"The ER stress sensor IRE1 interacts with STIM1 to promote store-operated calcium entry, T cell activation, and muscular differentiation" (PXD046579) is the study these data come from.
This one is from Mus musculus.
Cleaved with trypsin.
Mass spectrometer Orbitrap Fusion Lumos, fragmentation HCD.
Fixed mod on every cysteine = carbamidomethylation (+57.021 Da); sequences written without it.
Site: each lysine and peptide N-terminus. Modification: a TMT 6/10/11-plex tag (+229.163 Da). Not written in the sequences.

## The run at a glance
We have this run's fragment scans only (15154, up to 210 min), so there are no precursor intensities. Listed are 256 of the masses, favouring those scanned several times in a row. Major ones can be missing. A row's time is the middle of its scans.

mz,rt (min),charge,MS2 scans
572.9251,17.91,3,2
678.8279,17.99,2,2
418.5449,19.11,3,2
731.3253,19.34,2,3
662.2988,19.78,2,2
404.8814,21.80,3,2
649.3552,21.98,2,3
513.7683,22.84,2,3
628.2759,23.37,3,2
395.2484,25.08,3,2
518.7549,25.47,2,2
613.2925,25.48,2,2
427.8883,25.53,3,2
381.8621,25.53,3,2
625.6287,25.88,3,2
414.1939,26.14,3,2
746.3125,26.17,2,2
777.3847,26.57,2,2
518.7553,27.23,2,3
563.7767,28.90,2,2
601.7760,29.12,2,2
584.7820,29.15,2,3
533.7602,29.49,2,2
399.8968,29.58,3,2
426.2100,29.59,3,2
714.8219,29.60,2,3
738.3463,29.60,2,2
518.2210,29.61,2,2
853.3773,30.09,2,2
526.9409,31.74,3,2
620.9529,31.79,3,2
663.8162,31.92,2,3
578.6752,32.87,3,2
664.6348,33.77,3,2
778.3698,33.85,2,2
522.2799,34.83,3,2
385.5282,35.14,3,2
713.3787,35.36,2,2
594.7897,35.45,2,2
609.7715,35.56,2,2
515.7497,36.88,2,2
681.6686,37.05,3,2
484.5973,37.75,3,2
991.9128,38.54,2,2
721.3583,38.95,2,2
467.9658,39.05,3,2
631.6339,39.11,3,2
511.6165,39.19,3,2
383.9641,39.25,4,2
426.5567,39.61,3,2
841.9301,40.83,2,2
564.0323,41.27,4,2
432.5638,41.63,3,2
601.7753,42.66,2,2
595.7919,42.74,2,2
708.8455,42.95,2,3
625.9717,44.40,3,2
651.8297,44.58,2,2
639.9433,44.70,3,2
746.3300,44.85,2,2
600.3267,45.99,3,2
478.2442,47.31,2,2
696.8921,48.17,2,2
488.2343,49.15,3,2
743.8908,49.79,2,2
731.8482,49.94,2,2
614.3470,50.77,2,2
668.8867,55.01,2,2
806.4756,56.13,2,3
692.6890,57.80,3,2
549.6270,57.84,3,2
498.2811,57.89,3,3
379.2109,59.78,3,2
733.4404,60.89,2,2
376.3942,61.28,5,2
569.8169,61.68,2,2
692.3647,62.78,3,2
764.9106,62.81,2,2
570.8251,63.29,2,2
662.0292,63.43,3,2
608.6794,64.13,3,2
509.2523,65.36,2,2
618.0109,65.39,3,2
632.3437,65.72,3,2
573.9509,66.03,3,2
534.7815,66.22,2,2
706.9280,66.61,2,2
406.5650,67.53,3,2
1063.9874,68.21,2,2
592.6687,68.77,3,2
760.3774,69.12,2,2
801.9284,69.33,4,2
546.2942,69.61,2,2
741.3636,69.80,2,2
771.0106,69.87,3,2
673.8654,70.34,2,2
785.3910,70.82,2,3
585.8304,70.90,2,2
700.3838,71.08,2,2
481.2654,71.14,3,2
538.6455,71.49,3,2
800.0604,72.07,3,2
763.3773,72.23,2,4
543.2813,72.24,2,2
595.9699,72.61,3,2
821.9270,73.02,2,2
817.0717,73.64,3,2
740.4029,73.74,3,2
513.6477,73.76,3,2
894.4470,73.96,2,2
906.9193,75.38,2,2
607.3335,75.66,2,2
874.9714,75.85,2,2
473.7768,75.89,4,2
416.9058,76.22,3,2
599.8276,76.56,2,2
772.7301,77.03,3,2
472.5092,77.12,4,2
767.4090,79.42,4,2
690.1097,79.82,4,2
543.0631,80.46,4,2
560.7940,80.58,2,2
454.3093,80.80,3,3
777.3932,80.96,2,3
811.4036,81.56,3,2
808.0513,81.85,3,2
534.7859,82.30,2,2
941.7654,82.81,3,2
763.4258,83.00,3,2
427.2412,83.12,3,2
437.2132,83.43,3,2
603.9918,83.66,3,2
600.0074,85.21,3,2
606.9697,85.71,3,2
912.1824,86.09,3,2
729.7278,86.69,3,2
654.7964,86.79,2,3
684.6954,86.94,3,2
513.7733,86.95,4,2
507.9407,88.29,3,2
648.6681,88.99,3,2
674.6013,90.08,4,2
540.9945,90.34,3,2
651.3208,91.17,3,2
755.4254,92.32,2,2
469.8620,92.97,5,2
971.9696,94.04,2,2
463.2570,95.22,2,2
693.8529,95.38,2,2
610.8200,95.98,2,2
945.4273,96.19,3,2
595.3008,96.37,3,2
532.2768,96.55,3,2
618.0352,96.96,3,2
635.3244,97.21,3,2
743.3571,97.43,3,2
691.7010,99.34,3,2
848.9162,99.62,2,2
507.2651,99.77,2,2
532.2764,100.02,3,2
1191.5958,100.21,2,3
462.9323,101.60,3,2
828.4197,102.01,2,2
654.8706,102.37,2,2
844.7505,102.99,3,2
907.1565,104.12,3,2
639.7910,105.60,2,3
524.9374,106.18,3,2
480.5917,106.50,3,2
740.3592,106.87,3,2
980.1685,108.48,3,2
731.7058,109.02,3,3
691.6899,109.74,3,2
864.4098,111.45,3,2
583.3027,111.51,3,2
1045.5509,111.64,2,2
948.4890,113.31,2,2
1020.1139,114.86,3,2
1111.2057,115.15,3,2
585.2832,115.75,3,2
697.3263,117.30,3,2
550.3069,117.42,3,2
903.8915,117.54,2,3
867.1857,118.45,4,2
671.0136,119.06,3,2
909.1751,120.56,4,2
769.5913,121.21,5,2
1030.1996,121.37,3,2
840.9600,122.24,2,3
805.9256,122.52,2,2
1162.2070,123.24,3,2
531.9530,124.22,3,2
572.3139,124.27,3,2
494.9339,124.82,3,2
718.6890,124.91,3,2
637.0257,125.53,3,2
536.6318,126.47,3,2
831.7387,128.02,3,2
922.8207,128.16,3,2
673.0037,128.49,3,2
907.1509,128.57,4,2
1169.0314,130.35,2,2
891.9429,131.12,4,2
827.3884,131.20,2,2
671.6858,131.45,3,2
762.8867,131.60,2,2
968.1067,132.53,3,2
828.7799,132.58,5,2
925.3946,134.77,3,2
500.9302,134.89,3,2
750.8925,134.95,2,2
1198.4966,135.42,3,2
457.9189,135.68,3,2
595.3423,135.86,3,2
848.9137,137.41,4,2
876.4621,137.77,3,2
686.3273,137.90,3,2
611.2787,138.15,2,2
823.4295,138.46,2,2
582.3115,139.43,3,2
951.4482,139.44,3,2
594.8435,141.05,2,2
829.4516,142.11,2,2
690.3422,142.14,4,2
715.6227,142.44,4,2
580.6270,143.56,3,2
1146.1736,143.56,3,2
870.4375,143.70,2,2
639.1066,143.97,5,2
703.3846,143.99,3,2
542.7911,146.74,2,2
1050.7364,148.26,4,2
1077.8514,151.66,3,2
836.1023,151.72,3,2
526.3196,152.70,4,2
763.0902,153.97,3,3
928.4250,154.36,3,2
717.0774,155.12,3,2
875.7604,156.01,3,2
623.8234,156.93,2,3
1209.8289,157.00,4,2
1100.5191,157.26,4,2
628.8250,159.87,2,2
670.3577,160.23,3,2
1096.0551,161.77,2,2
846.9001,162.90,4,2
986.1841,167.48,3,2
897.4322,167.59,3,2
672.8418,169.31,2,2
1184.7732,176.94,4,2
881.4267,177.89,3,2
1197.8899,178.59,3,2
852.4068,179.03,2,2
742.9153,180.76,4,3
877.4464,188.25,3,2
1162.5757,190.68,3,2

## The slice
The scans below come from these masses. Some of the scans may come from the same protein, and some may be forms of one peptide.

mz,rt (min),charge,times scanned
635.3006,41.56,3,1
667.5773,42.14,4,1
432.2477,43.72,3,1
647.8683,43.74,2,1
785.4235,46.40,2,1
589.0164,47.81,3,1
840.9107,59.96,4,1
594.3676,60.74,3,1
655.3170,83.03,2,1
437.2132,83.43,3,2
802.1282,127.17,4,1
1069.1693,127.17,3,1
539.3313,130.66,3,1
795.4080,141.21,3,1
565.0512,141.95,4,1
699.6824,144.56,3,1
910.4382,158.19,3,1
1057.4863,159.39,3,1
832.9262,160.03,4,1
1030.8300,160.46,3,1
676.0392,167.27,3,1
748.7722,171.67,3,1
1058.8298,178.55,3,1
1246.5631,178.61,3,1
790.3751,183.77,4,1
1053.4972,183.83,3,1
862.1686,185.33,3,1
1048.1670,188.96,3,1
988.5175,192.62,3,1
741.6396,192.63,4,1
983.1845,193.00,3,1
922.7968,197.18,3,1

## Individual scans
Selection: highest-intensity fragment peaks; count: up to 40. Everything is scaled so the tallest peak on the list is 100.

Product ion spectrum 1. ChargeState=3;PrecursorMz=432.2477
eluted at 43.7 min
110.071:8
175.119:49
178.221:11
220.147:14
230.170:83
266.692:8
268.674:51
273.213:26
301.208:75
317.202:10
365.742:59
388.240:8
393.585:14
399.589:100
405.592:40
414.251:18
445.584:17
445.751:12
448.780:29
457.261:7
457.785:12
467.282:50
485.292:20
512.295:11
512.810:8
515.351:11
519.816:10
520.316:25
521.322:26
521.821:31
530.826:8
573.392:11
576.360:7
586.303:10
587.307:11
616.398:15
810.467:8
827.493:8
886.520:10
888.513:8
What each peak is:
ion	m/z
y1 +R	175.12
y2++ +K	266.69
y4++ +PT	365.74
b1 +A	301.21
y2-NH3	515.35
y3-NH3	616.40
y6-H3PO4++	448.78
b3-H3PO4	467.28
a1	273.21
precursor-H3PO4+++	399.59
whole tag	230.17
Candidate: APS[+79.9663]PTKR - 98%
Source protein: RNA-binding protein with serine-rich domain 1 (Rnps1, Q99M28)

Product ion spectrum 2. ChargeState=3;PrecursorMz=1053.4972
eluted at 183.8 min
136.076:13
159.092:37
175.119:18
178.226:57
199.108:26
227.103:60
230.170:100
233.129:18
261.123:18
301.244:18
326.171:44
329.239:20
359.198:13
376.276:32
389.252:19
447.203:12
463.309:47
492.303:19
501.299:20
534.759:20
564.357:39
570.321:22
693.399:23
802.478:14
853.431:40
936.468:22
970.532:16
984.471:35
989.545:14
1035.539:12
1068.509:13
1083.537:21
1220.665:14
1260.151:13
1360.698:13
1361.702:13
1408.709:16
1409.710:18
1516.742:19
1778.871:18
What each peak is:
ion	m/z
y1 +K	376.28
y2 +S	463.31
y3 +T	564.36
y4 +E	693.40
y5 +C	853.43
y6 +M	984.47
y7 +V	1083.54
y10 +PEV	1408.71
b2 +RD	501.30
b3-H3PO4	570.32
b4-H3PO4++	359.20
b7-H2O	1068.51
b7-H2O++	534.76
PEV internal	326.17
PYW internal	447.20
Y immonium	136.08
W immonium	159.09
whole tag	230.17
y10 M+1	1409.71
Candidate: RDS[+79.9663]FIGTPYWM[+15.9949]APEVVMCETSK - 80%; or RDSFIGT[+79.9663]PYWM[+15.9949]APEVVMCETSK - 15%
Source protein: STE20-like serine/threonine-protein kinase (Slk, O54988)

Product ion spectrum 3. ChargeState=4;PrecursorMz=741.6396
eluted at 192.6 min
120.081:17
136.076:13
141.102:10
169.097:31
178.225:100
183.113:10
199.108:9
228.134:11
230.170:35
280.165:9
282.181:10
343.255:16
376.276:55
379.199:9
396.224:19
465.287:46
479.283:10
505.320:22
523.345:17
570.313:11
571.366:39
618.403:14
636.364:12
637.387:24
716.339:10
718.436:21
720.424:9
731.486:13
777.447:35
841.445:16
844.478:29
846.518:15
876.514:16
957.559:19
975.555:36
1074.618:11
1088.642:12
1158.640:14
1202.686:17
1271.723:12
What each peak is:
ion	m/z
y1 +K	376.28
y2 +F	523.35
y3 +N	637.39
y5 +GM[+15.9949]	841.45
b1 +L	343.26
b3 +LD	571.37
b4 +F	718.44
y4-CH4SO	720.42
y5-CH4SO	777.45
y6-CH4SO	876.51
y8-CH4SO	1074.62
b6-H3PO4	844.48
b7-H3PO4	957.56
b9-H3PO4	1158.64
b10-H3PO4	1271.72
F immonium	120.08
whole tag	230.17
Candidate: LLDFGS[+79.9663]LSNLQVTQPTVGM[+15.9949]NFK - 95%
Source protein: Small ribosomal subunit protein eS17 (Rps17, P63276)

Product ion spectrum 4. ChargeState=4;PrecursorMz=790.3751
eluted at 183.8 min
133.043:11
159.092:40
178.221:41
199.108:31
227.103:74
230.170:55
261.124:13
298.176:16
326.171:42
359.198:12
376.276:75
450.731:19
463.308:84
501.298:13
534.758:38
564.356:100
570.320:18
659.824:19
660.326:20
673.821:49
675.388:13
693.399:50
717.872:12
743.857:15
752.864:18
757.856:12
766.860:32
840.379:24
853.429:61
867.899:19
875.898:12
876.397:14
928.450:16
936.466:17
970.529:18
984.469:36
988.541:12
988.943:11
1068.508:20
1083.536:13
What each peak is:
ion	m/z
y1 +K	376.28
y2 +S	463.31
y3 +T	564.36
y4 +E	693.40
y5 +C	853.43
y6 +M	984.47
y7 +V	1083.54
b2 +RD	501.30
b5 +S[+79.9663]FI	928.45
b9++	673.82
b10++ +W	766.86
b11++ +M[+15.9949]	840.38
b12++ +A	875.90
b14++ +PE	988.94
y4-H2O	675.39
b3-H3PO4	570.32
b4-H3PO4++	359.20
b7-H3PO4	988.54
b7-H2O	1068.51
b7-H2O++	534.76
b10-H3PO4++	717.87
b10-H2O++	757.86
TP internal	199.11
PE internal	227.10
PY internal	261.12
PEV internal	326.17
C(cam) immonium	133.04
W immonium	159.09
whole tag	230.17
b12++ M+1	876.40
Candidate: RDS[+79.9663]FIGTPYWM[+15.9949]APEVVMCETSK - 90%; or RDSFIGT[+79.9663]PYWM[+15.9949]APEVVMCETSK - 5%
Source protein: STE20-like serine/threonine-protein kinase (Slk, O54988)

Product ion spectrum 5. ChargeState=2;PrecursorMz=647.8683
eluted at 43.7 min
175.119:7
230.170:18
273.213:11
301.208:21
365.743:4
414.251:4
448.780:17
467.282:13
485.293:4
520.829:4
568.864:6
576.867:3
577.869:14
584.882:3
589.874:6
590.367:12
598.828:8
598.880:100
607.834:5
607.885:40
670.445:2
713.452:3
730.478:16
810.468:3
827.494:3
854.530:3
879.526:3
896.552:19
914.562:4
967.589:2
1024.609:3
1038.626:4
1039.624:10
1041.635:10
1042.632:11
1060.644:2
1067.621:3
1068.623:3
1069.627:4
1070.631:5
The same neutral mass as scan 1, at another charge and at about the same time. Shared peaks include scan 1's b1, y1 and y4++.
What each peak is:
ion	m/z
y1 +R	175.12
y4 +PTK	730.48
y4++	365.74
b1 +A	301.21
y4-NH3	713.45
y6-H3PO4	896.55
y6-H3PO4++	448.78
b3-H3PO4	467.28
a1	273.21
precursor-H3PO4++	598.88
whole tag	230.17
Candidate: APS[+79.9663]PTKR - 98%
Source protein: RNA-binding protein with serine-rich domain 1 (Rnps1, Q99M28)

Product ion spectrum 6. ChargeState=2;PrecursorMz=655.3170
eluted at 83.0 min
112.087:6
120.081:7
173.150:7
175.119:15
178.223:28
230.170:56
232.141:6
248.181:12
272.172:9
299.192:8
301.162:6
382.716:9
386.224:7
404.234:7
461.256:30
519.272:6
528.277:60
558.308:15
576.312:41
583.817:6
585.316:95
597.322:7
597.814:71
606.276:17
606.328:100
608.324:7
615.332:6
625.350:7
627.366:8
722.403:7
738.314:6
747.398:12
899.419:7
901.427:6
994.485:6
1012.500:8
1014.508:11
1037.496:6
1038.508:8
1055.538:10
What each peak is:
ion	m/z
y1 +R	175.12
y2 +G	232.14
b3 +GSS	461.26
b4 +F	608.32
b5++ +R	382.72
y3-H3PO4	301.16
b5-NH3	747.40
b8-H3PO4++	519.27
precursor-H3PO4++	606.33
R-NH3 immonium	112.09
F immonium	120.08
whole tag	230.17
Candidate: GSSFRFS[+79.9663]GR - 99%
Source protein: FERM, ARHGEF and pleckstrin domain-containing protein 1 (Farp1, F8VPU2)

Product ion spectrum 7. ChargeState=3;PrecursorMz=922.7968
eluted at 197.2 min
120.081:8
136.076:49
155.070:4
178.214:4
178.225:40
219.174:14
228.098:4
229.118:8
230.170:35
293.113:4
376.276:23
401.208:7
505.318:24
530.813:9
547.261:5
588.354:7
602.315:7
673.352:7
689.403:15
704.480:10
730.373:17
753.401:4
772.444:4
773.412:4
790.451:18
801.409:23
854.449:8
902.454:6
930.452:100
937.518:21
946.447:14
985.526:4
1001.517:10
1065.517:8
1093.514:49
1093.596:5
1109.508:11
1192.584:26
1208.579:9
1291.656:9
What each peak is:
ion	m/z
y1 +K	376.28
y2 +E	505.32
y4 +TM[+15.9949]	753.40
y5 +T	854.45
y6 +F	1001.52
b3 +WGE	602.32
b4 +A	673.35
b5 +G	730.37
b6 +A	801.41
b7 +E	930.45
b8 +Y	1093.51
b9 +V	1192.58
b10 +V	1291.66
y3-CH4SO	588.35
y4-CH4SO	689.40
y5-CH4SO	790.45
y6-CH4SO	937.52
a6	773.41
a7	902.45
a8	1065.52
VE internal	229.12
EY internal	293.11
F immonium	120.08
Y immonium	136.08
whole tag	230.17
Candidate: WGEAGAEYVVESTGVFTTM[+15.9949]EK at M+1 - 90%
Source protein: Glyceraldehyde-3-phosphate dehydrogenase (Gapdh, P16858)

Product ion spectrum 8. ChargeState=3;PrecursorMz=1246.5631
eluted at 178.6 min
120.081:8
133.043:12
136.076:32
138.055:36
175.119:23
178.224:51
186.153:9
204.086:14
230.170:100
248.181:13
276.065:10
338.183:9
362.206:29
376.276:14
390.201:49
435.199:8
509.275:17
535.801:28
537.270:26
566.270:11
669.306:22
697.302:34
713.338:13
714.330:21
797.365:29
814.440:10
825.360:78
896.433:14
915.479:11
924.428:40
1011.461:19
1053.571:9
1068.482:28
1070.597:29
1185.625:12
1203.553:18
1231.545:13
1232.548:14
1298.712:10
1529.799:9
What each peak is:
ion	m/z
y1 +R	175.12
y2 +Y	338.18
y4 +NN	566.27
y5 +F	713.34
y6 +K	1070.60
y6++	535.80
y7 +D	1185.63
y8 +I	1298.71
y11++ +VET	814.44
b1 +C	390.20
b2 +F	537.27
b3 +C	697.30
b4 +Q	825.36
b5 +V	924.43
b6 +S	1011.46
b7 +G	1068.48
b8 +Y	1231.55
y3-NH3	435.20
y6-NH3	1053.57
a1	362.21
a2	509.28
a3	669.31
a4	797.37
a5	896.43
a8	1203.55
DC internal	276.07
F immonium	120.08
C(cam) immonium	133.04
Y immonium	136.08
whole tag	230.17
b8 M+1	1232.55
Candidate: CFCQVSGYLDDCTCDVETIDKFNNYR - 99%
Source protein: ERO1-like protein alpha (Ero1a, Q8R180)

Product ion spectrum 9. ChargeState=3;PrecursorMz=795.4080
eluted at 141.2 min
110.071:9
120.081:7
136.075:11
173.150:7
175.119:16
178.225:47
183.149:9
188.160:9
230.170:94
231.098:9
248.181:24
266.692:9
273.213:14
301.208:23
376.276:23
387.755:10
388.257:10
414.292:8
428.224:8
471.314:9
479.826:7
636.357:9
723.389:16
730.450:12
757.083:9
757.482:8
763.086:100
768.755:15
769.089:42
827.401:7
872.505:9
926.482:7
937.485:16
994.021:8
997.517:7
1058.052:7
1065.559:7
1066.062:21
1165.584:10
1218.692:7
What each peak is:
ion	m/z
y1 +K	376.28
y2++ +R	266.69
y4++ +LE	387.76
y8	1218.69
b1 +A	301.21
b2 +L	414.29
b3 +G	471.31
y4-NH3	757.48
y5-NH3	872.51
y9-H2O++	636.36
b8-H3PO4	926.48
b9-H3PO4	997.52
a1	273.21
whole tag	230.17
Candidate: ALGS[+79.9663]EGEAAATEVDLERK - 99%
Source protein: STE20-like serine/threonine-protein kinase (Slk, O54988)

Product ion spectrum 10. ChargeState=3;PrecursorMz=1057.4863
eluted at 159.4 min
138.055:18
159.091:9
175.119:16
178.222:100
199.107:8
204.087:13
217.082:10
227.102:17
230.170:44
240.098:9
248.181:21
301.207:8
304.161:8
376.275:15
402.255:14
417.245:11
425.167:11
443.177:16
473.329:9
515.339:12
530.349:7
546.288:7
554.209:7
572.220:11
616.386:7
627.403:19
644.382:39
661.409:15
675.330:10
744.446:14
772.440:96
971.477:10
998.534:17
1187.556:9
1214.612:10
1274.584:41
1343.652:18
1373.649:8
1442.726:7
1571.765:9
What each peak is:
ion	m/z
y1 +R	175.12
y2 +E	304.16
y3 +L	417.25
y4 +E	546.29
y5 +E	675.33
b1 +A	301.21
b2 +T	402.26
b3 +L	515.34
b4 +E	644.38
b5 +Q	772.44
b7 +PE	998.53
b9 +TD	1214.61
b10 +E	1343.65
b11 +V	1442.73
b12 +E	1571.77
y8-H3PO4	971.48
y10-H3PO4	1187.56
y11-H3PO4	1274.58
y12-H3PO4	1373.65
a4	616.39
a5	744.45
PE-CO internal	199.11
TD internal	217.08
PE internal	227.10
PETD internal	443.18
PETDE internal	572.22
whole tag	230.17
Candidate: ATLEQPETDEVEQVSESNS[+79.9663]IEELER - 85%; or ATLEQPETDEVEQVSES[+79.9663]NSIEELER - 10%
Source protein: STE20-like serine/threonine-protein kinase (Slk, O54988)

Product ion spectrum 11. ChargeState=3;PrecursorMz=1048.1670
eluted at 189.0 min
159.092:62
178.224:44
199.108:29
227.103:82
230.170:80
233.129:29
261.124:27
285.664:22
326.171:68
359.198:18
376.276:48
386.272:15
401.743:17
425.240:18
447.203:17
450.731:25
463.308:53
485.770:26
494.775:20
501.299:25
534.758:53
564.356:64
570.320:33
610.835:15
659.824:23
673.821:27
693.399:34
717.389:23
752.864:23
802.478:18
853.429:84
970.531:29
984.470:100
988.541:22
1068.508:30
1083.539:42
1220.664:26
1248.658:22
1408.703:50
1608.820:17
Relative to scan 4, the neutral mass is about 15.99 Da lighter. Shared peaks include scan 4's b9++, y1, y2, y3, y4, y5, y6 and y7.
What each peak is:
ion	m/z
y1 +K	376.28
y2 +S	463.31
y3 +T	564.36
y4 +E	693.40
y5 +C	853.43
y6 +M	984.47
y7 +V	1083.54
y10 +PEV	1408.70
b1 +R	386.27
b2 +D	501.30
b9++	673.82
b3-H3PO4	570.32
b3-H3PO4++	285.66
b4-H3PO4	717.39
b4-H3PO4++	359.20
b7-H3PO4	988.54
b7-H2O	1068.51
b7-H3PO4++	494.78
b7-H2O++	534.76
b9-H3PO4	1248.66
TP internal	199.11
PE internal	227.10
PY-CO internal	233.13
PY internal	261.12
PEV internal	326.17
PEVV internal	425.24
PYW internal	447.20
W immonium	159.09
whole tag	230.17
Candidate: RDS[+79.9663]FIGTPYWMAPEVVMCETSK - 98%
Source protein: STE20-like serine/threonine-protein kinase (Slk, O54988)

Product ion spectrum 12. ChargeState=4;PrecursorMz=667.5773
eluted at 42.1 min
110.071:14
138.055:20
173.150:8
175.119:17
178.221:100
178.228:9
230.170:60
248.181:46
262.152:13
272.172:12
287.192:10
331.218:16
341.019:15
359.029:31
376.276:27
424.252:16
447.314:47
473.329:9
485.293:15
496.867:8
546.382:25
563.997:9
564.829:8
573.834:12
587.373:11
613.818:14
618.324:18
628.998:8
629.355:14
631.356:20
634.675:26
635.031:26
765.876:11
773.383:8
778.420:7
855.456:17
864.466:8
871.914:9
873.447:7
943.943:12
What each peak is:
ion	m/z
y1 +K	376.28
y2 +A	447.31
y3 +V	546.38
b1 +T	331.22
b3 +PG	485.29
b5 +CQ	773.38
y13-H3PO4++	778.42
y15-H3PO4++	855.46
b13-H3PO4++	765.88
b15-H3PO4++	871.91
b17-H3PO4++	943.94
H immonium	110.07
whole tag	230.17
Candidate: TPGCQSPGPGHRS[+79.9663]PDSGHVAK - 75%; or TPGCQS[+79.9663]PGPGHRSPDSGHVAK - 20%
Source protein: Axin-1 (Axin1, O35625)

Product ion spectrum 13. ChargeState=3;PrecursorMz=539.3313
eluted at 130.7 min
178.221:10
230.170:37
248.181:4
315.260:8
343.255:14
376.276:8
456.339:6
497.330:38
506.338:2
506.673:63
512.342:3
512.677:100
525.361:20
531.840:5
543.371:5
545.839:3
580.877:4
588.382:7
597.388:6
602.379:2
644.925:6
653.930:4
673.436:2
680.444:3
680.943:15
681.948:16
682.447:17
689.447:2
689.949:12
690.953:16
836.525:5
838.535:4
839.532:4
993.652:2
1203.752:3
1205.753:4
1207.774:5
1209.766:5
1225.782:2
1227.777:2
What each peak is:
ion	m/z
y1 +K	376.28
y4 +PYK	993.65
y4++	497.33
b1 +L	343.26
b2 +I	456.34
y5-H3PO4++	531.84
y6-H3PO4++	588.38
b3-H3PO4	525.36
a1	315.26
precursor-H3PO4+++	506.67
whole tag	230.17
Candidate: LIS[+79.9663]PYKK - 99%
Source protein: Histone acetyltransferase type B catalytic subunit (Hat1, Q8BY71)

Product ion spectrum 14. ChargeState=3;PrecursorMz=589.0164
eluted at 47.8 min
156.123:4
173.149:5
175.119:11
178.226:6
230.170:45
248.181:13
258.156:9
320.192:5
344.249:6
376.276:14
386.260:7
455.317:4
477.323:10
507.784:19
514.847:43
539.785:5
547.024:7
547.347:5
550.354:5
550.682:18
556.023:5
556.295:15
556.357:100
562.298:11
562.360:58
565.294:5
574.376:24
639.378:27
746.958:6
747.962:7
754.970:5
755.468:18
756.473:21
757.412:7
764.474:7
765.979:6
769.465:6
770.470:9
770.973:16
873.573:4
What each peak is:
ion	m/z
y1 +K	376.28
y2 +T	477.32
y3 +P	574.38
y5++ +PK	514.85
b4-H3PO4	639.38
b4-H3PO4++	320.19
b6-H3PO4++	547.35
precursor-H3PO4+++	556.36
whole tag	230.17
Candidate: RSPS[+79.9663]PKPTK - 75%; or RS[+79.9663]PSPKPTK - 25%
Source protein: RNA-binding protein with serine-rich domain 1 (Rnps1, Q99M28)

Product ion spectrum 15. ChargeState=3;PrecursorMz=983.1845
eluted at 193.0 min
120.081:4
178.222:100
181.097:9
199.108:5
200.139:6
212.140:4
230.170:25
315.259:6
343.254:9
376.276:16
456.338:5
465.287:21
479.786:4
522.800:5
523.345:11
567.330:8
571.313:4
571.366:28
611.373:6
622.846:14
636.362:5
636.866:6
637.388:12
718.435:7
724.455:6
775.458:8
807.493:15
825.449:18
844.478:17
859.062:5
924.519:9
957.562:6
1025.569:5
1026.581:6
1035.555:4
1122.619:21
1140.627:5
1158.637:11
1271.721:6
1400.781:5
Compared with scan 3, this peptide measures about 16.00 Da lighter. Shared peaks include scan 3's b1, b3, b4, y1, y2 and y3. Moved by the same mass: that scan's y5 to 825.45.
What each peak is:
ion	m/z
y1 +K	376.28
y2 +F	523.35
y3 +N	637.39
y5 +GM	825.45
y6 +V	924.52
y7 +T	1025.57
y8 +P	1122.62
b1 +L	343.25
b2 +L	456.34
b3 +D	571.37
b4 +F	718.44
b5 +G	775.46
b6-H3PO4	844.48
b7-H3PO4	957.56
b9-H3PO4	1158.64
b10-H3PO4	1271.72
a1	315.26
PT-H2O internal	181.10
PT internal	199.11
F immonium	120.08
whole tag	230.17
y7 M+1	1026.58
Candidate: LLDFGS[+79.9663]LSNLQVTQPTVGMNFK - 80%; or LLDFGSLS[+79.9663]NLQVTQPTVGMNFK - 15%
Source protein: Small ribosomal subunit protein eS17 (Rps17, P63276)

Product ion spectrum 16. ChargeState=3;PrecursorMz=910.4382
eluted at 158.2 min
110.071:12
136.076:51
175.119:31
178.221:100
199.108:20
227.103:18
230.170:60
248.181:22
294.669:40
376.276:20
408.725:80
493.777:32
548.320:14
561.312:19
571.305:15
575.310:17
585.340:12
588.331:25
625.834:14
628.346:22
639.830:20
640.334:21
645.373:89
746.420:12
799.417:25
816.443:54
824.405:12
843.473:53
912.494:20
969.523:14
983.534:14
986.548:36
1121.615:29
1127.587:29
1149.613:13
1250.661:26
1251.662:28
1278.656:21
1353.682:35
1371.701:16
What each peak is:
ion	m/z
y1 +R	175.12
y4 +PYL	548.32
y5 +P	645.37
y6 +T	746.42
y7 +P	843.47
b3 +RSD	588.33
b3++	294.67
b5 +LD	816.44
b5++	408.73
b7 +LG	986.55
b7++	493.78
b8 +Y	1149.61
b8++	575.31
b9 +E	1278.66
b9++	639.83
y5-NH3	628.35
y9-H3PO4	983.53
y11-H3PO4	1127.59
y13-H3PO4	1353.68
b3-NH3	571.31
b5-NH3	799.42
b6-NH3	912.49
b7-NH3	969.52
a8	1121.62
a9	1250.66
PT internal	199.11
EP internal	227.10
Y immonium	136.08
whole tag	230.17
b9++ M+1	640.33
a9 M+1	1251.66
Candidate: RSDLDLGYEPEGSAS[+79.9663]PTPPYLR - 98%
Source protein: Axin-1 (Axin1, O35625)

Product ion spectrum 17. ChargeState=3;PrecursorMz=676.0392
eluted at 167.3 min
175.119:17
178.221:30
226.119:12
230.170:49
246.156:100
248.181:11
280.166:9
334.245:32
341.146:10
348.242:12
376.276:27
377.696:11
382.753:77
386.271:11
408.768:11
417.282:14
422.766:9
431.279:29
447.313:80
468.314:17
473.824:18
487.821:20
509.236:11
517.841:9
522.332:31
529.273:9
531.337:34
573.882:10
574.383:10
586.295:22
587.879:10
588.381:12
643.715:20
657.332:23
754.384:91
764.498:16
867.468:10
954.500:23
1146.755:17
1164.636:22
What each peak is:
ion	m/z
y1 +R	175.12
y2 +A	246.16
y5 +PAD	529.27
y6 +G	586.30
y7 +A	657.33
y8 +P	754.38
y8++	377.70
y9 +L	867.47
y10 +S	954.50
y12 +PL	1164.64
b1 +R	386.27
b4++ +VPL	348.24
b2-NH3	468.31
b5-H3PO4	764.50
b5-H3PO4++	382.75
b6-H3PO4++	431.28
b7-H3PO4++	487.82
b8-H3PO4++	531.34
b9-H3PO4++	587.88
PAG internal	226.12
GPAD internal	341.15
PAGPAD internal	509.24
whole tag	230.17
b9-H3PO4++ M+1	588.38
Candidate: RVPLS[+79.9663]PLSLPAGPADAR - 99%
Source protein: CREB-regulated transcription coactivator 2 (Crtc2, Q3U182)

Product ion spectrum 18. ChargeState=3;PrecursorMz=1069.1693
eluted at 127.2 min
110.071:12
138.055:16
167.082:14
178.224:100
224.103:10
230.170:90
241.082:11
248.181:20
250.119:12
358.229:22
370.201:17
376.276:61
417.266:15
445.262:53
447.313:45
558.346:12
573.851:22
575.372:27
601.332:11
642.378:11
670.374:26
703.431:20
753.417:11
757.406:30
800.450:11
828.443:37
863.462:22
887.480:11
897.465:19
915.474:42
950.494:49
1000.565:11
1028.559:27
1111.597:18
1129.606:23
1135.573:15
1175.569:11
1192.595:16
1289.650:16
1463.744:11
What each peak is:
ion	m/z
y1 +K	376.28
y2 +A	447.31
y3 +Q	575.37
y4 +Q	703.43
y5 +C	863.46
y6 +S	950.49
y8 +GQ	1135.57
y9 +G	1192.60
y10 +P	1289.65
b1 +Q	358.23
b2 +S	445.26
b4 +PQ	670.37
b5 +S	757.41
b6 +A	828.44
b7 +S	915.47
b8 +L	1028.56
b9 +T	1129.61
y3-NH3	558.35
y9-NH3	1175.57
b7-H2O	897.47
b9-H2O	1111.60
a2	417.27
a4	642.38
a6	800.45
a7	887.48
a8	1000.57
whole tag	230.17
Candidate: QSPQSASLTFGEGTES[+79.9663]PGGQSCQQAK - 85%; or QSPQSASLTFGEGT[+79.9663]ESPGGQSCQQAK - 10%
Source protein: FERM, ARHGEF and pleckstrin domain-containing protein 1 (Farp1, F8VPU2)

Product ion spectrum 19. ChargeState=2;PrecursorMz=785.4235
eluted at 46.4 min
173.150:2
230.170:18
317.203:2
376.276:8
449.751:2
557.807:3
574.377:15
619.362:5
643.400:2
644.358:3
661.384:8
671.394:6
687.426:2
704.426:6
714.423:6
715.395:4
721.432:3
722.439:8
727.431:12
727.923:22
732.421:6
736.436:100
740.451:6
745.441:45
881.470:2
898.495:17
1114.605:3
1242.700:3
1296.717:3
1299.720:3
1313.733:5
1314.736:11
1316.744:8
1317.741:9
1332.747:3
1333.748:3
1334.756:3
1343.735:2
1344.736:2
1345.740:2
What each peak is:
ion	m/z
y1 +K	376.28
y3 +PT	574.38
b1 +S	317.20
b4 +STR	661.38
b5 +A	732.42
y4-H3PO4	643.40
y5-H3PO4	740.45
b4-NH3	644.36
b5-NH3	715.40
b7-H3PO4	898.50
b7-H3PO4++	449.75
a5	704.43
precursor-H3PO4++	736.44
whole tag	230.17
Candidate: SSTRAPS[+79.9663]PTK - 99%
Source protein: RNA-binding protein with serine-rich domain 1 (Rnps1, Q99M28)

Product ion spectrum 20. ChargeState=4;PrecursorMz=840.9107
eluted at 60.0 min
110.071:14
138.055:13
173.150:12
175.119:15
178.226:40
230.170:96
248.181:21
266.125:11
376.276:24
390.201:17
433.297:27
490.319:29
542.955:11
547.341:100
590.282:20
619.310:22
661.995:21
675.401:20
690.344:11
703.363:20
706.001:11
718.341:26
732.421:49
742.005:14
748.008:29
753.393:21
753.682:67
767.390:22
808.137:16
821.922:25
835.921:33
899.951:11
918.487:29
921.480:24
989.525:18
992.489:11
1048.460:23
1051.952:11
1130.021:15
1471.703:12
What each peak is:
ion	m/z
y1 +K	376.28
y2 +G	433.30
y3 +G	490.32
y4 +G	547.34
y5 +Q	675.40
y6 +G	732.42
y8 +GE	918.49
y9 +A	989.53
b1 +C	390.20
b3 +AE	590.28
b4 +Q	718.34
b8	1048.46
b9++ +K	703.36
b10++ +Q	767.39
b11++ +H	835.92
b12++ +Q	899.95
b13+++ +G	619.31
b14++ +Q	992.49
b14+++	662.00
b16++ +CD	1130.02
b16+++	753.68
a4	690.34
QH internal	266.13
H immonium	110.07
whole tag	230.17
Candidate: CAEQGASDKQHQGQCDLAGEGQGGGK - 99%
Source protein: Elongation factor-like GTPase 1 (Efl1, Q8C0D5)

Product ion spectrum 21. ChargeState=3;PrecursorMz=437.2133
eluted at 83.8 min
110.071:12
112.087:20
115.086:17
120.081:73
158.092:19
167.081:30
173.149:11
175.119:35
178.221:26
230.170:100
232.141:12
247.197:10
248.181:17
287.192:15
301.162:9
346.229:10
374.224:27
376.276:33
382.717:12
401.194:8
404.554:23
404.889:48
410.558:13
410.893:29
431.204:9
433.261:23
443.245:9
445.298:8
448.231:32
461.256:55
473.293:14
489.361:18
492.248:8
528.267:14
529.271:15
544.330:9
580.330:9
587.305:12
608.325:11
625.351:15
The same neutral mass as scan 6, at another charge. Shared peaks include that scan's b3, b4, b5++, y1 and y2.
What each peak is:
ion	m/z
y1 +R	175.12
y2 +G	232.14
b1 +G	287.19
b2 +S	374.22
b3 +S	461.26
b4 +F	608.33
b5++ +R	382.72
y1-NH3	158.09
y3-H3PO4	301.16
y4-H3PO4	448.23
b3-H2O	443.25
a2	346.23
a3	433.26
a4	580.33
precursor-H3PO4+++	404.55
R-NH3 immonium	112.09
F immonium	120.08
whole tag	230.17
Candidate: GSSFRFS[+79.9663]GR - 99%
Source protein: FERM, ARHGEF and pleckstrin domain-containing protein 1 (Farp1, F8VPU2)

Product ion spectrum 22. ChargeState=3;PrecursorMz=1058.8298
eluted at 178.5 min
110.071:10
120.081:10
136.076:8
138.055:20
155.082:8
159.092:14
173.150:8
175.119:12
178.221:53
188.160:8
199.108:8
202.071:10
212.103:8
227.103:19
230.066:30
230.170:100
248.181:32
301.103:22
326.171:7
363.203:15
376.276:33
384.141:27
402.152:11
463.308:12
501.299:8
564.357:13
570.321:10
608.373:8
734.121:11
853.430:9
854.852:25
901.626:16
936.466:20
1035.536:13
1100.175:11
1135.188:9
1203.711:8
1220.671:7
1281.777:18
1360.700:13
What each peak is:
ion	m/z
y1 +K	376.28
y2 +S	463.31
y3 +T	564.36
y5 +CE	853.43
b2 +RD	501.30
y6-CH4SO	936.47
y7-CH4SO	1035.54
y10-CH4SO	1360.70
b3-H2O	570.32
F immonium	120.08
Y immonium	136.08
W immonium	159.09
whole tag	230.17
Candidate: RDSFIGT[+79.9663]PYWM[+15.9949]APEVVM[+15.9949]CETSK - 30%; or RDSFIGTPY[+79.9663]WM[+15.9949]APEVVM[+15.9949]CETSK - 20%; or RDS[+79.9663]FIGTPYWM[+15.9949]APEVVM[+15.9949]CETSK - 5%
Source protein: STE20-like serine/threonine-protein kinase (Slk, O54988), if the peptide is right

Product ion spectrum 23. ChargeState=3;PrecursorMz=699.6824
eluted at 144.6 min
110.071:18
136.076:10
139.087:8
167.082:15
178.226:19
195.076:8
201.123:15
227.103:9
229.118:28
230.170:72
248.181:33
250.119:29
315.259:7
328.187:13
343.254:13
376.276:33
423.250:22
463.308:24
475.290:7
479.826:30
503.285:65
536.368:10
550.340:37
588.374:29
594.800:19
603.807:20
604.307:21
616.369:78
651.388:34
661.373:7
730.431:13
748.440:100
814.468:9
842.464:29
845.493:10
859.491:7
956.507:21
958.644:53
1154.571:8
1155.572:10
What each peak is:
ion	m/z
y1 +K	376.28
y2 +S	463.31
y3 +S	550.34
y4 +T	651.39
y5 +P	748.44
y6 +P	845.49
y6++	423.25
b1 +L	343.25
b2 +C	503.29
b3 +L	616.37
b5 +PE	842.46
b6 +N	956.51
y5-H2O	730.43
b8-H3PO4	1154.57
a1	315.26
a2	475.29
a3	588.37
a5	814.47
PE internal	227.10
whole tag	230.17
b8-H3PO4 M+1	1155.57
Candidate: LCLPENES[+79.9663]PPTSSK - 99%
Source protein: Rho GTPase-activating protein 12 (Arhgap12, Q8C0D4)

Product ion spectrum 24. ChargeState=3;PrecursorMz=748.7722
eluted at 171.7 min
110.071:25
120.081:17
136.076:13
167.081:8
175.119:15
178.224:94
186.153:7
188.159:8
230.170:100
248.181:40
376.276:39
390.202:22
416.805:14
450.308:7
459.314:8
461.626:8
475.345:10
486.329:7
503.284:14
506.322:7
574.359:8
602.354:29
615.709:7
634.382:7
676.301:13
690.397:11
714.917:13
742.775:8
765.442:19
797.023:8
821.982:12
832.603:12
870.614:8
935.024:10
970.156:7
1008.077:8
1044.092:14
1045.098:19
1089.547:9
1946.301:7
What each peak is:
ion	m/z
y1 +K	376.28
y2 +V	475.35
y3 +K	832.60
y3++	416.81
y9++	714.92
y10++ +T	765.44
y11++ +L	821.98
b1 +C	390.20
b2 +L	503.28
b3 +V	602.35
b13++	935.02
a3	574.36
precursor-H2O+++	742.78
F immonium	120.08
Y immonium	136.08
whole tag	230.17
Candidate: CLVLTGFGGYDKVK - 99%
Source protein: Synaptic vesicle membrane protein VAT-1 homolog (Vat1, Q62465)

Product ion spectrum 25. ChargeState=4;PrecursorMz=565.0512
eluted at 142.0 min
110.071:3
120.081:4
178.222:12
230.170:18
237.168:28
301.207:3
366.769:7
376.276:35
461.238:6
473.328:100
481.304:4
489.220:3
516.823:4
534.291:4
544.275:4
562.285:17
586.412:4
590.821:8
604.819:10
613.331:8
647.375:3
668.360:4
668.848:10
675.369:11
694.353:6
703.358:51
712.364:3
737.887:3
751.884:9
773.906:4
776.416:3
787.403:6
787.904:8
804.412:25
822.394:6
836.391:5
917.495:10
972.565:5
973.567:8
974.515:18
What each peak is:
ion	m/z
y1 +K	376.28
y2 +P	473.33
y2++	237.17
y3 +L	586.41
b1 +A	301.21
b2 +C	461.24
b3 +T	562.29
b4 +L	675.37
b5 +E	804.41
b6 +L	917.50
b7 +G	974.52
b9++ +PH	604.82
b10++ +Q	668.85
b13++ +S[+79.9663]PA	836.39
b3-H2O	544.28
b11-H3PO4++	703.36
b12-H3PO4++	751.88
b13-H3PO4++	787.40
a3	534.29
a4	647.38
a5	776.42
H immonium	110.07
whole tag	230.17
b13-H3PO4++ M+1	787.90
Candidate: ACTLELGPHQS[+79.9663]PALPK - 99%
Source protein: FERM, ARHGEF and pleckstrin domain-containing protein 1 (Farp1, F8VPU2)

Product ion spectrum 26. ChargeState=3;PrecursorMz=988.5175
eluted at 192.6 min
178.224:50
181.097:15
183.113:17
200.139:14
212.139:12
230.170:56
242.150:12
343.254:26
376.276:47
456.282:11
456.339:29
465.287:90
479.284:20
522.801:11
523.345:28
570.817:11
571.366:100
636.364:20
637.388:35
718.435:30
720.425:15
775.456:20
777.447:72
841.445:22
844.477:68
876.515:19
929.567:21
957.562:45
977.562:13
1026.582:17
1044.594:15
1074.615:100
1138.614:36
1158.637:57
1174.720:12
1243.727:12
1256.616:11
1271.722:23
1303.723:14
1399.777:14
Same neutral mass as scan 3, in a different charge state and at about the same time. The peaks in common include scan 3's b1, b3, b4, y1, y2, y3 and y5.
What each peak is:
ion	m/z
y1 +K	376.28
y2 +F	523.35
y3 +N	637.39
y5 +GM[+15.9949]	841.45
y8 +PTV	1138.61
b1 +L	343.25
b2 +L	456.34
b3 +D	571.37
b4 +F	718.44
b5 +G	775.46
b9	1256.62
y4-CH4SO	720.43
y5-CH4SO	777.45
y6-CH4SO	876.52
y7-CH4SO	977.56
y8-CH4SO	1074.62
y10-CH4SO	1303.72
b6-H3PO4	844.48
b7-H3PO4	957.56
b8-H3PO4	1044.59
b9-H3PO4	1158.64
b10-H3PO4	1271.72
b11-H3PO4	1399.78
LQ internal	242.15
whole tag	230.17
Candidate: LLDFGS[+79.9663]LSNLQVTQPTVGM[+15.9949]NFK - 98%
Source protein: Small ribosomal subunit protein eS17 (Rps17, P63276)

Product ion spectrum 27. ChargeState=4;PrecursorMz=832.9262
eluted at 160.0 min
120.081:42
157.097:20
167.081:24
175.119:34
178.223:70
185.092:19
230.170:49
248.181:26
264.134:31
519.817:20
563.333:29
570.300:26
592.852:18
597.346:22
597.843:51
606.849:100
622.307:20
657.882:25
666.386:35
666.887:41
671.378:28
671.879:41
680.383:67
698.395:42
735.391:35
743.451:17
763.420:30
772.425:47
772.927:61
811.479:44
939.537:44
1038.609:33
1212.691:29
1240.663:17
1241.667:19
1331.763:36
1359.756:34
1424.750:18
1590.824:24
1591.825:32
What each peak is:
ion	m/z
y1 +R	175.12
y5	597.35
y6 +T	698.40
y7 +L	811.48
y8 +Q	939.54
y11 +SDV	1240.66
y13 +PS	1424.75
b7++	519.82
b8++ +S	563.33
b9 +S	1212.69
b9++	606.85
b10 +F	1359.76
b10++	680.38
b12++ +PS	772.43
y15-H3PO4	1590.82
b9-H2O++	597.84
b10-H2O++	671.38
b12-H2O++	763.42
a10	1331.76
PS-CO internal	157.10
PS-H2O internal	167.08
PS internal	185.09
F immonium	120.08
whole tag	230.17
b10-H2O++ M+1	671.88
b12++ M+1	772.93
y11 M+1	1241.67
y15-H3PO4 M+1	1591.83
Candidate: LRPQSVQSSFPSPPS[+79.9663]PSSDVQLTTLAHR - 75%; or LRPQSVQSSFPS[+79.9663]PPSPSSDVQLTTLAHR - 10%
Source protein: Lipid droplet-regulating VLDL assembly factor AUP1 (Aup1, P70295)

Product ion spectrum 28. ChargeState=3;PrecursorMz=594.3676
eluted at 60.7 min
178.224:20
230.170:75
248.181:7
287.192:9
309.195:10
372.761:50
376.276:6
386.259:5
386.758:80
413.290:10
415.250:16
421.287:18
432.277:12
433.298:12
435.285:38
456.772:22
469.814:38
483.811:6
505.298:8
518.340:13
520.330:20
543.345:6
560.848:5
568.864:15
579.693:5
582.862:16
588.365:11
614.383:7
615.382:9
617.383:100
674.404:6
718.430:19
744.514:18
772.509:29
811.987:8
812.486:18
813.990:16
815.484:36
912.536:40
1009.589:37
What each peak is:
ion	m/z
y1 +K	376.28
y2 +G	433.30
y3 +S	520.33
y4 +P	617.38
y4++	309.20
y5 +T	718.43
y6 +P	815.48
y7 +P	912.54
y7++	456.77
y8 +P	1009.59
y8++	505.30
b1 +G	287.19
b2 +Q	415.25
b3 +K	772.51
b3++	386.76
b4++ +P	435.29
b5++ +P	483.81
b7++ +PT	582.86
a3	744.51
precursor-H2O+++	588.37
whole tag	230.17
Candidate: GQKPPPTPSGK - 99%
Source protein: FERM, ARHGEF and pleckstrin domain-containing protein 1 (Farp1, F8VPU2)

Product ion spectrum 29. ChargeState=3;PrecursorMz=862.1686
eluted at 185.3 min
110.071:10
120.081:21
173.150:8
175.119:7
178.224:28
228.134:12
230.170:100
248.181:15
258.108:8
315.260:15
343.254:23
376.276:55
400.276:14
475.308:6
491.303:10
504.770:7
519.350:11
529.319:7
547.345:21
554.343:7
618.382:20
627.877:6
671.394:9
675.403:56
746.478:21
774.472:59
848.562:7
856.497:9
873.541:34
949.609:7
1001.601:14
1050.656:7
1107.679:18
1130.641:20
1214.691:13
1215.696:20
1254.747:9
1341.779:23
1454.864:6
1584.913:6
What each peak is:
ion	m/z
y1 +K	376.28
y2 +D	491.30
y3 +K	848.56
y4 +T	949.61
y4++	475.31
y5 +T	1050.66
y6 +G	1107.68
y6++	554.34
y7 +F	1254.75
y7++	627.88
y8 +S	1341.78
y8++	671.39
y9 +I	1454.86
b1 +L	343.25
b2 +G	400.28
b3 +F	547.35
b4 +A	618.38
b5 +G	675.40
b6 +V	774.47
b7 +V	873.54
b8 +Q	1001.60
b9 +E	1130.64
a1	315.26
a3	519.35
a6	746.48
VQ internal	228.13
QE internal	258.11
F immonium	120.08
whole tag	230.17
Candidate: LGFAGVVQEISFGTTKDK - 99%
Source protein: T-complex protein 1 subunit epsilon (Cct5, P80316)

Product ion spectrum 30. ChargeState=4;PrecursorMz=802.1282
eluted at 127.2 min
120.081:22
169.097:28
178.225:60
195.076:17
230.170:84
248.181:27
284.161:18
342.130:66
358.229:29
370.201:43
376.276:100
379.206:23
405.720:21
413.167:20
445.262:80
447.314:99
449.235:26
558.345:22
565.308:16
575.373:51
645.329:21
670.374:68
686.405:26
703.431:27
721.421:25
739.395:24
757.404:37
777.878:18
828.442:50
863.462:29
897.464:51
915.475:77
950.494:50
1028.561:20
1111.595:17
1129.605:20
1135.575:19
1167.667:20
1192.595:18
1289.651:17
Same neutral mass as scan 18, at another charge and at about the same time. Shared peaks include scan 18's y2, y3, y4, y5, y6, y8, y9 and y10.
What each peak is:
ion	m/z
y1 +K	376.28
y2 +A	447.31
y3 +Q	575.37
y4 +Q	703.43
y5 +C	863.46
y6 +S	950.49
y8 +GQ	1135.58
y9 +G	1192.60
y10 +P	1289.65
y10++	645.33
b1 +Q	358.23
b2 +S	445.26
b4 +PQ	670.37
b5 +S	757.40
b6 +A	828.44
b7 +S	915.48
b8 +L	1028.56
b9 +T	1129.61
y3-NH3	558.35
y4-NH3	686.41
b5-H2O	739.40
b7-H2O	897.46
b9-H2O	1111.60
F immonium	120.08
whole tag	230.17
Candidate: QSPQSASLTFGEGTES[+79.9663]PGGQSCQQAK - 85%; or QSPQSASLTFGEGT[+79.9663]ESPGGQSCQQAK - 10%
Source protein: FERM, ARHGEF and pleckstrin domain-containing protein 1 (Farp1, F8VPU2)

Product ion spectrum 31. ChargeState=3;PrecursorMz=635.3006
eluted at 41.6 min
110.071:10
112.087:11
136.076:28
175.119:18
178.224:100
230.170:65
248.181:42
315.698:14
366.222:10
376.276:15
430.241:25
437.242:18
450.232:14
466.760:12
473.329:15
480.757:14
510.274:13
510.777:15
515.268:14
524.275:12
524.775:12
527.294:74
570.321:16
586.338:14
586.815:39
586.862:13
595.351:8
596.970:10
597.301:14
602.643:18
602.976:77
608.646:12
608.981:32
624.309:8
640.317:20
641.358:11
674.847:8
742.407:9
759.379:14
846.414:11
What each peak is:
ion	m/z
y1 +R	175.12
y4 +PTG	430.24
y5 +P	527.29
b6++	437.24
b7++ +S	480.76
b8++ +S	524.28
y7-H3PO4	759.38
y8-H3PO4	846.41
b3-NH3	570.32
b4-NH3	641.36
b5-NH3	742.41
b8-H2O++	515.27
b10-H3PO4++	640.32
precursor-H3PO4+++	602.64
R-NH3 immonium	112.09
Y immonium	136.08
whole tag	230.17
b8++ M+1	524.78
Candidate: RSNATNSSYS[+79.9663]PPTGR - 85%
Source protein: Rho guanine nucleotide exchange factor TIAM1 (Tiam1, Q60610)

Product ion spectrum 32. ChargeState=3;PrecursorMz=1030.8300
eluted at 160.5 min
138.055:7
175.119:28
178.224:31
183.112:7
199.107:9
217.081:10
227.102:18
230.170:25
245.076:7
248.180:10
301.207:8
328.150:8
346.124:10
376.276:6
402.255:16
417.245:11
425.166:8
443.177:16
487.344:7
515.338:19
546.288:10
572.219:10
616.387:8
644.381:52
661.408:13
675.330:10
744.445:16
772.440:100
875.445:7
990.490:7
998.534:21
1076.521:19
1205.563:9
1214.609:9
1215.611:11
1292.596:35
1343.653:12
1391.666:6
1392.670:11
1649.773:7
Relative to scan 10, the neutral mass is about 79.97 Da lighter. Shared peaks include scan 10's b5, b7, b9, b10, y1, y3, y4 and y5.
What each peak is:
ion	m/z
y1 +R	175.12
y3 +LE	417.25
y4 +E	546.29
y5 +E	675.33
y7 +SI	875.45
y9 +SN	1076.52
y10 +E	1205.56
y11 +S	1292.60
y12 +V	1391.67
b1 +A	301.21
b2 +T	402.26
b3 +L	515.34
b4 +E	644.38
b5 +Q	772.44
b7 +PE	998.53
b9 +TD	1214.61
b10 +E	1343.65
a3	487.34
a4	616.39
a5	744.45
PE-CO internal	199.11
TD internal	217.08
PE internal	227.10
DE internal	245.08
PET internal	328.15
ETD internal	346.12
PETD internal	443.18
PETDE internal	572.22
whole tag	230.17
b9 M+1	1215.61
y12 M+1	1392.67
Candidate: ATLEQPETDEVEQVSESNSIEELER - 99%
Source protein: STE20-like serine/threonine-protein kinase (Slk, O54988)

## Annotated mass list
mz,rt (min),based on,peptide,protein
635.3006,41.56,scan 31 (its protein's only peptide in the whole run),RSNATNSSYS[+79.9663]PPTGR,Tiam1 (rests on one peptide)
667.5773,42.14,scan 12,TPGCQSPGPGHRS[+79.9663]PDSGHVAK (site uncertain),Axin1
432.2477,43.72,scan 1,APS[+79.9663]PTKR,Rnps1
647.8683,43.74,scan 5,APS[+79.9663]PTKR,Rnps1
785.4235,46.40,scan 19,SSTRAPS[+79.9663]PTK,Rnps1
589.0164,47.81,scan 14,RSPS[+79.9663]PKPTK (site uncertain),Rnps1
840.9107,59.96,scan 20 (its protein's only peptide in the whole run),CAEQGASDKQHQGQCDLAGEGQGGGK,Efl1 (rests on one peptide)
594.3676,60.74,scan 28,GQKPPPTPSGK,Farp1
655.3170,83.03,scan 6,GSSFRFS[+79.9663]GR,Farp1
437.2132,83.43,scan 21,GSSFRFS[+79.9663]GR,Farp1
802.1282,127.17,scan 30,QSPQSASLTFGEGTES[+79.9663]PGGQSCQQAK (site uncertain),Farp1
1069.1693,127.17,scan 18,QSPQSASLTFGEGTES[+79.9663]PGGQSCQQAK (site uncertain),Farp1
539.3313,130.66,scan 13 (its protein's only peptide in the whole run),LIS[+79.9663]PYKK,Hat1 (rests on one peptide)
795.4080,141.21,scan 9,ALGS[+79.9663]EGEAAATEVDLERK,Slk
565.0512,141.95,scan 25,ACTLELGPHQS[+79.9663]PALPK,Farp1
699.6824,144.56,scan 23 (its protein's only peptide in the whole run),LCLPENES[+79.9663]PPTSSK,Arhgap12 (rests on one peptide)
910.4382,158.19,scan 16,RSDLDLGYEPEGSAS[+79.9663]PTPPYLR,Axin1
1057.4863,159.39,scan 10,ATLEQPETDEVEQVSESNS[+79.9663]IEELER (site uncertain),Slk
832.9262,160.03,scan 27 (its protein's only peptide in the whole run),LRPQSVQSSFPSPPS[+79.9663]PSSDVQLTTLAHR (site uncertain),Aup1 (rests on one peptide)
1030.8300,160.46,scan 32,ATLEQPETDEVEQVSESNSIEELER,Slk
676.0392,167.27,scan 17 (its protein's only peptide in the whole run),RVPLS[+79.9663]PLSLPAGPADAR,Crtc2 (rests on one peptide)
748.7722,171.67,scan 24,CLVLTGFGGYDKVK,Vat1
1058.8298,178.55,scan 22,RDSFIGT[+79.9663]PYWM[+15.9949]APEVVM[+15.9949]CETSK (only a guess),"Slk, if the peptide is right"
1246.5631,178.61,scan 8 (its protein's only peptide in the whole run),CFCQVSGYLDDCTCDVETIDKFNNYR,Ero1a (rests on one peptide)
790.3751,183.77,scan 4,RDS[+79.9663]FIGTPYWM[+15.9949]APEVVMCETSK (site uncertain),Slk
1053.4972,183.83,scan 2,RDS[+79.9663]FIGTPYWM[+15.9949]APEVVMCETSK (site uncertain),Slk
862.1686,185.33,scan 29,LGFAGVVQEISFGTTKDK,Cct5
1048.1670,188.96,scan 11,RDS[+79.9663]FIGTPYWMAPEVVMCETSK,Slk
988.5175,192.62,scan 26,LLDFGS[+79.9663]LSNLQVTQPTVGM[+15.9949]NFK,Rps17
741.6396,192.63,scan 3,LLDFGS[+79.9663]LSNLQVTQPTVGM[+15.9949]NFK,Rps17
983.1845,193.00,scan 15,LLDFGS[+79.9663]LSNLQVTQPTVGMNFK (site uncertain),Rps17
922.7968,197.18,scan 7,WGEAGAEYVVESTGVFTTM[+15.9949]EK at M+1,Gapdh

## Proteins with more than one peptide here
- Scans 1, 5, 14 and 19: 3 peptides of RNA-binding protein with serine-rich domain 1 (Rnps1, Q99M28). These scans cover residues 21-31 and 154-162 of its 305 residues.
- Scans 2, 4, 9, 10, 11 and 32: 3 peptides of STE20-like serine/threonine-protein kinase (Slk, O54988). These scans cover residues 187-208, 629-653 and 663-680 of its 1233 residues. Scan 22 may belong here too.
- Scans 6, 18, 21, 25, 28 and 30: 4 peptides of FERM, ARHGEF and pleckstrin domain-containing protein 1 (Farp1, F8VPU2). These scans cover residues 28-38, 334-342, 388-413 and 417-432 of its 1048 residues.
- Scans 12 and 16: 2 peptides of Axin-1 (Axin1, O35625). These scans cover residues 63-84 and 480-500 of its 863 residues.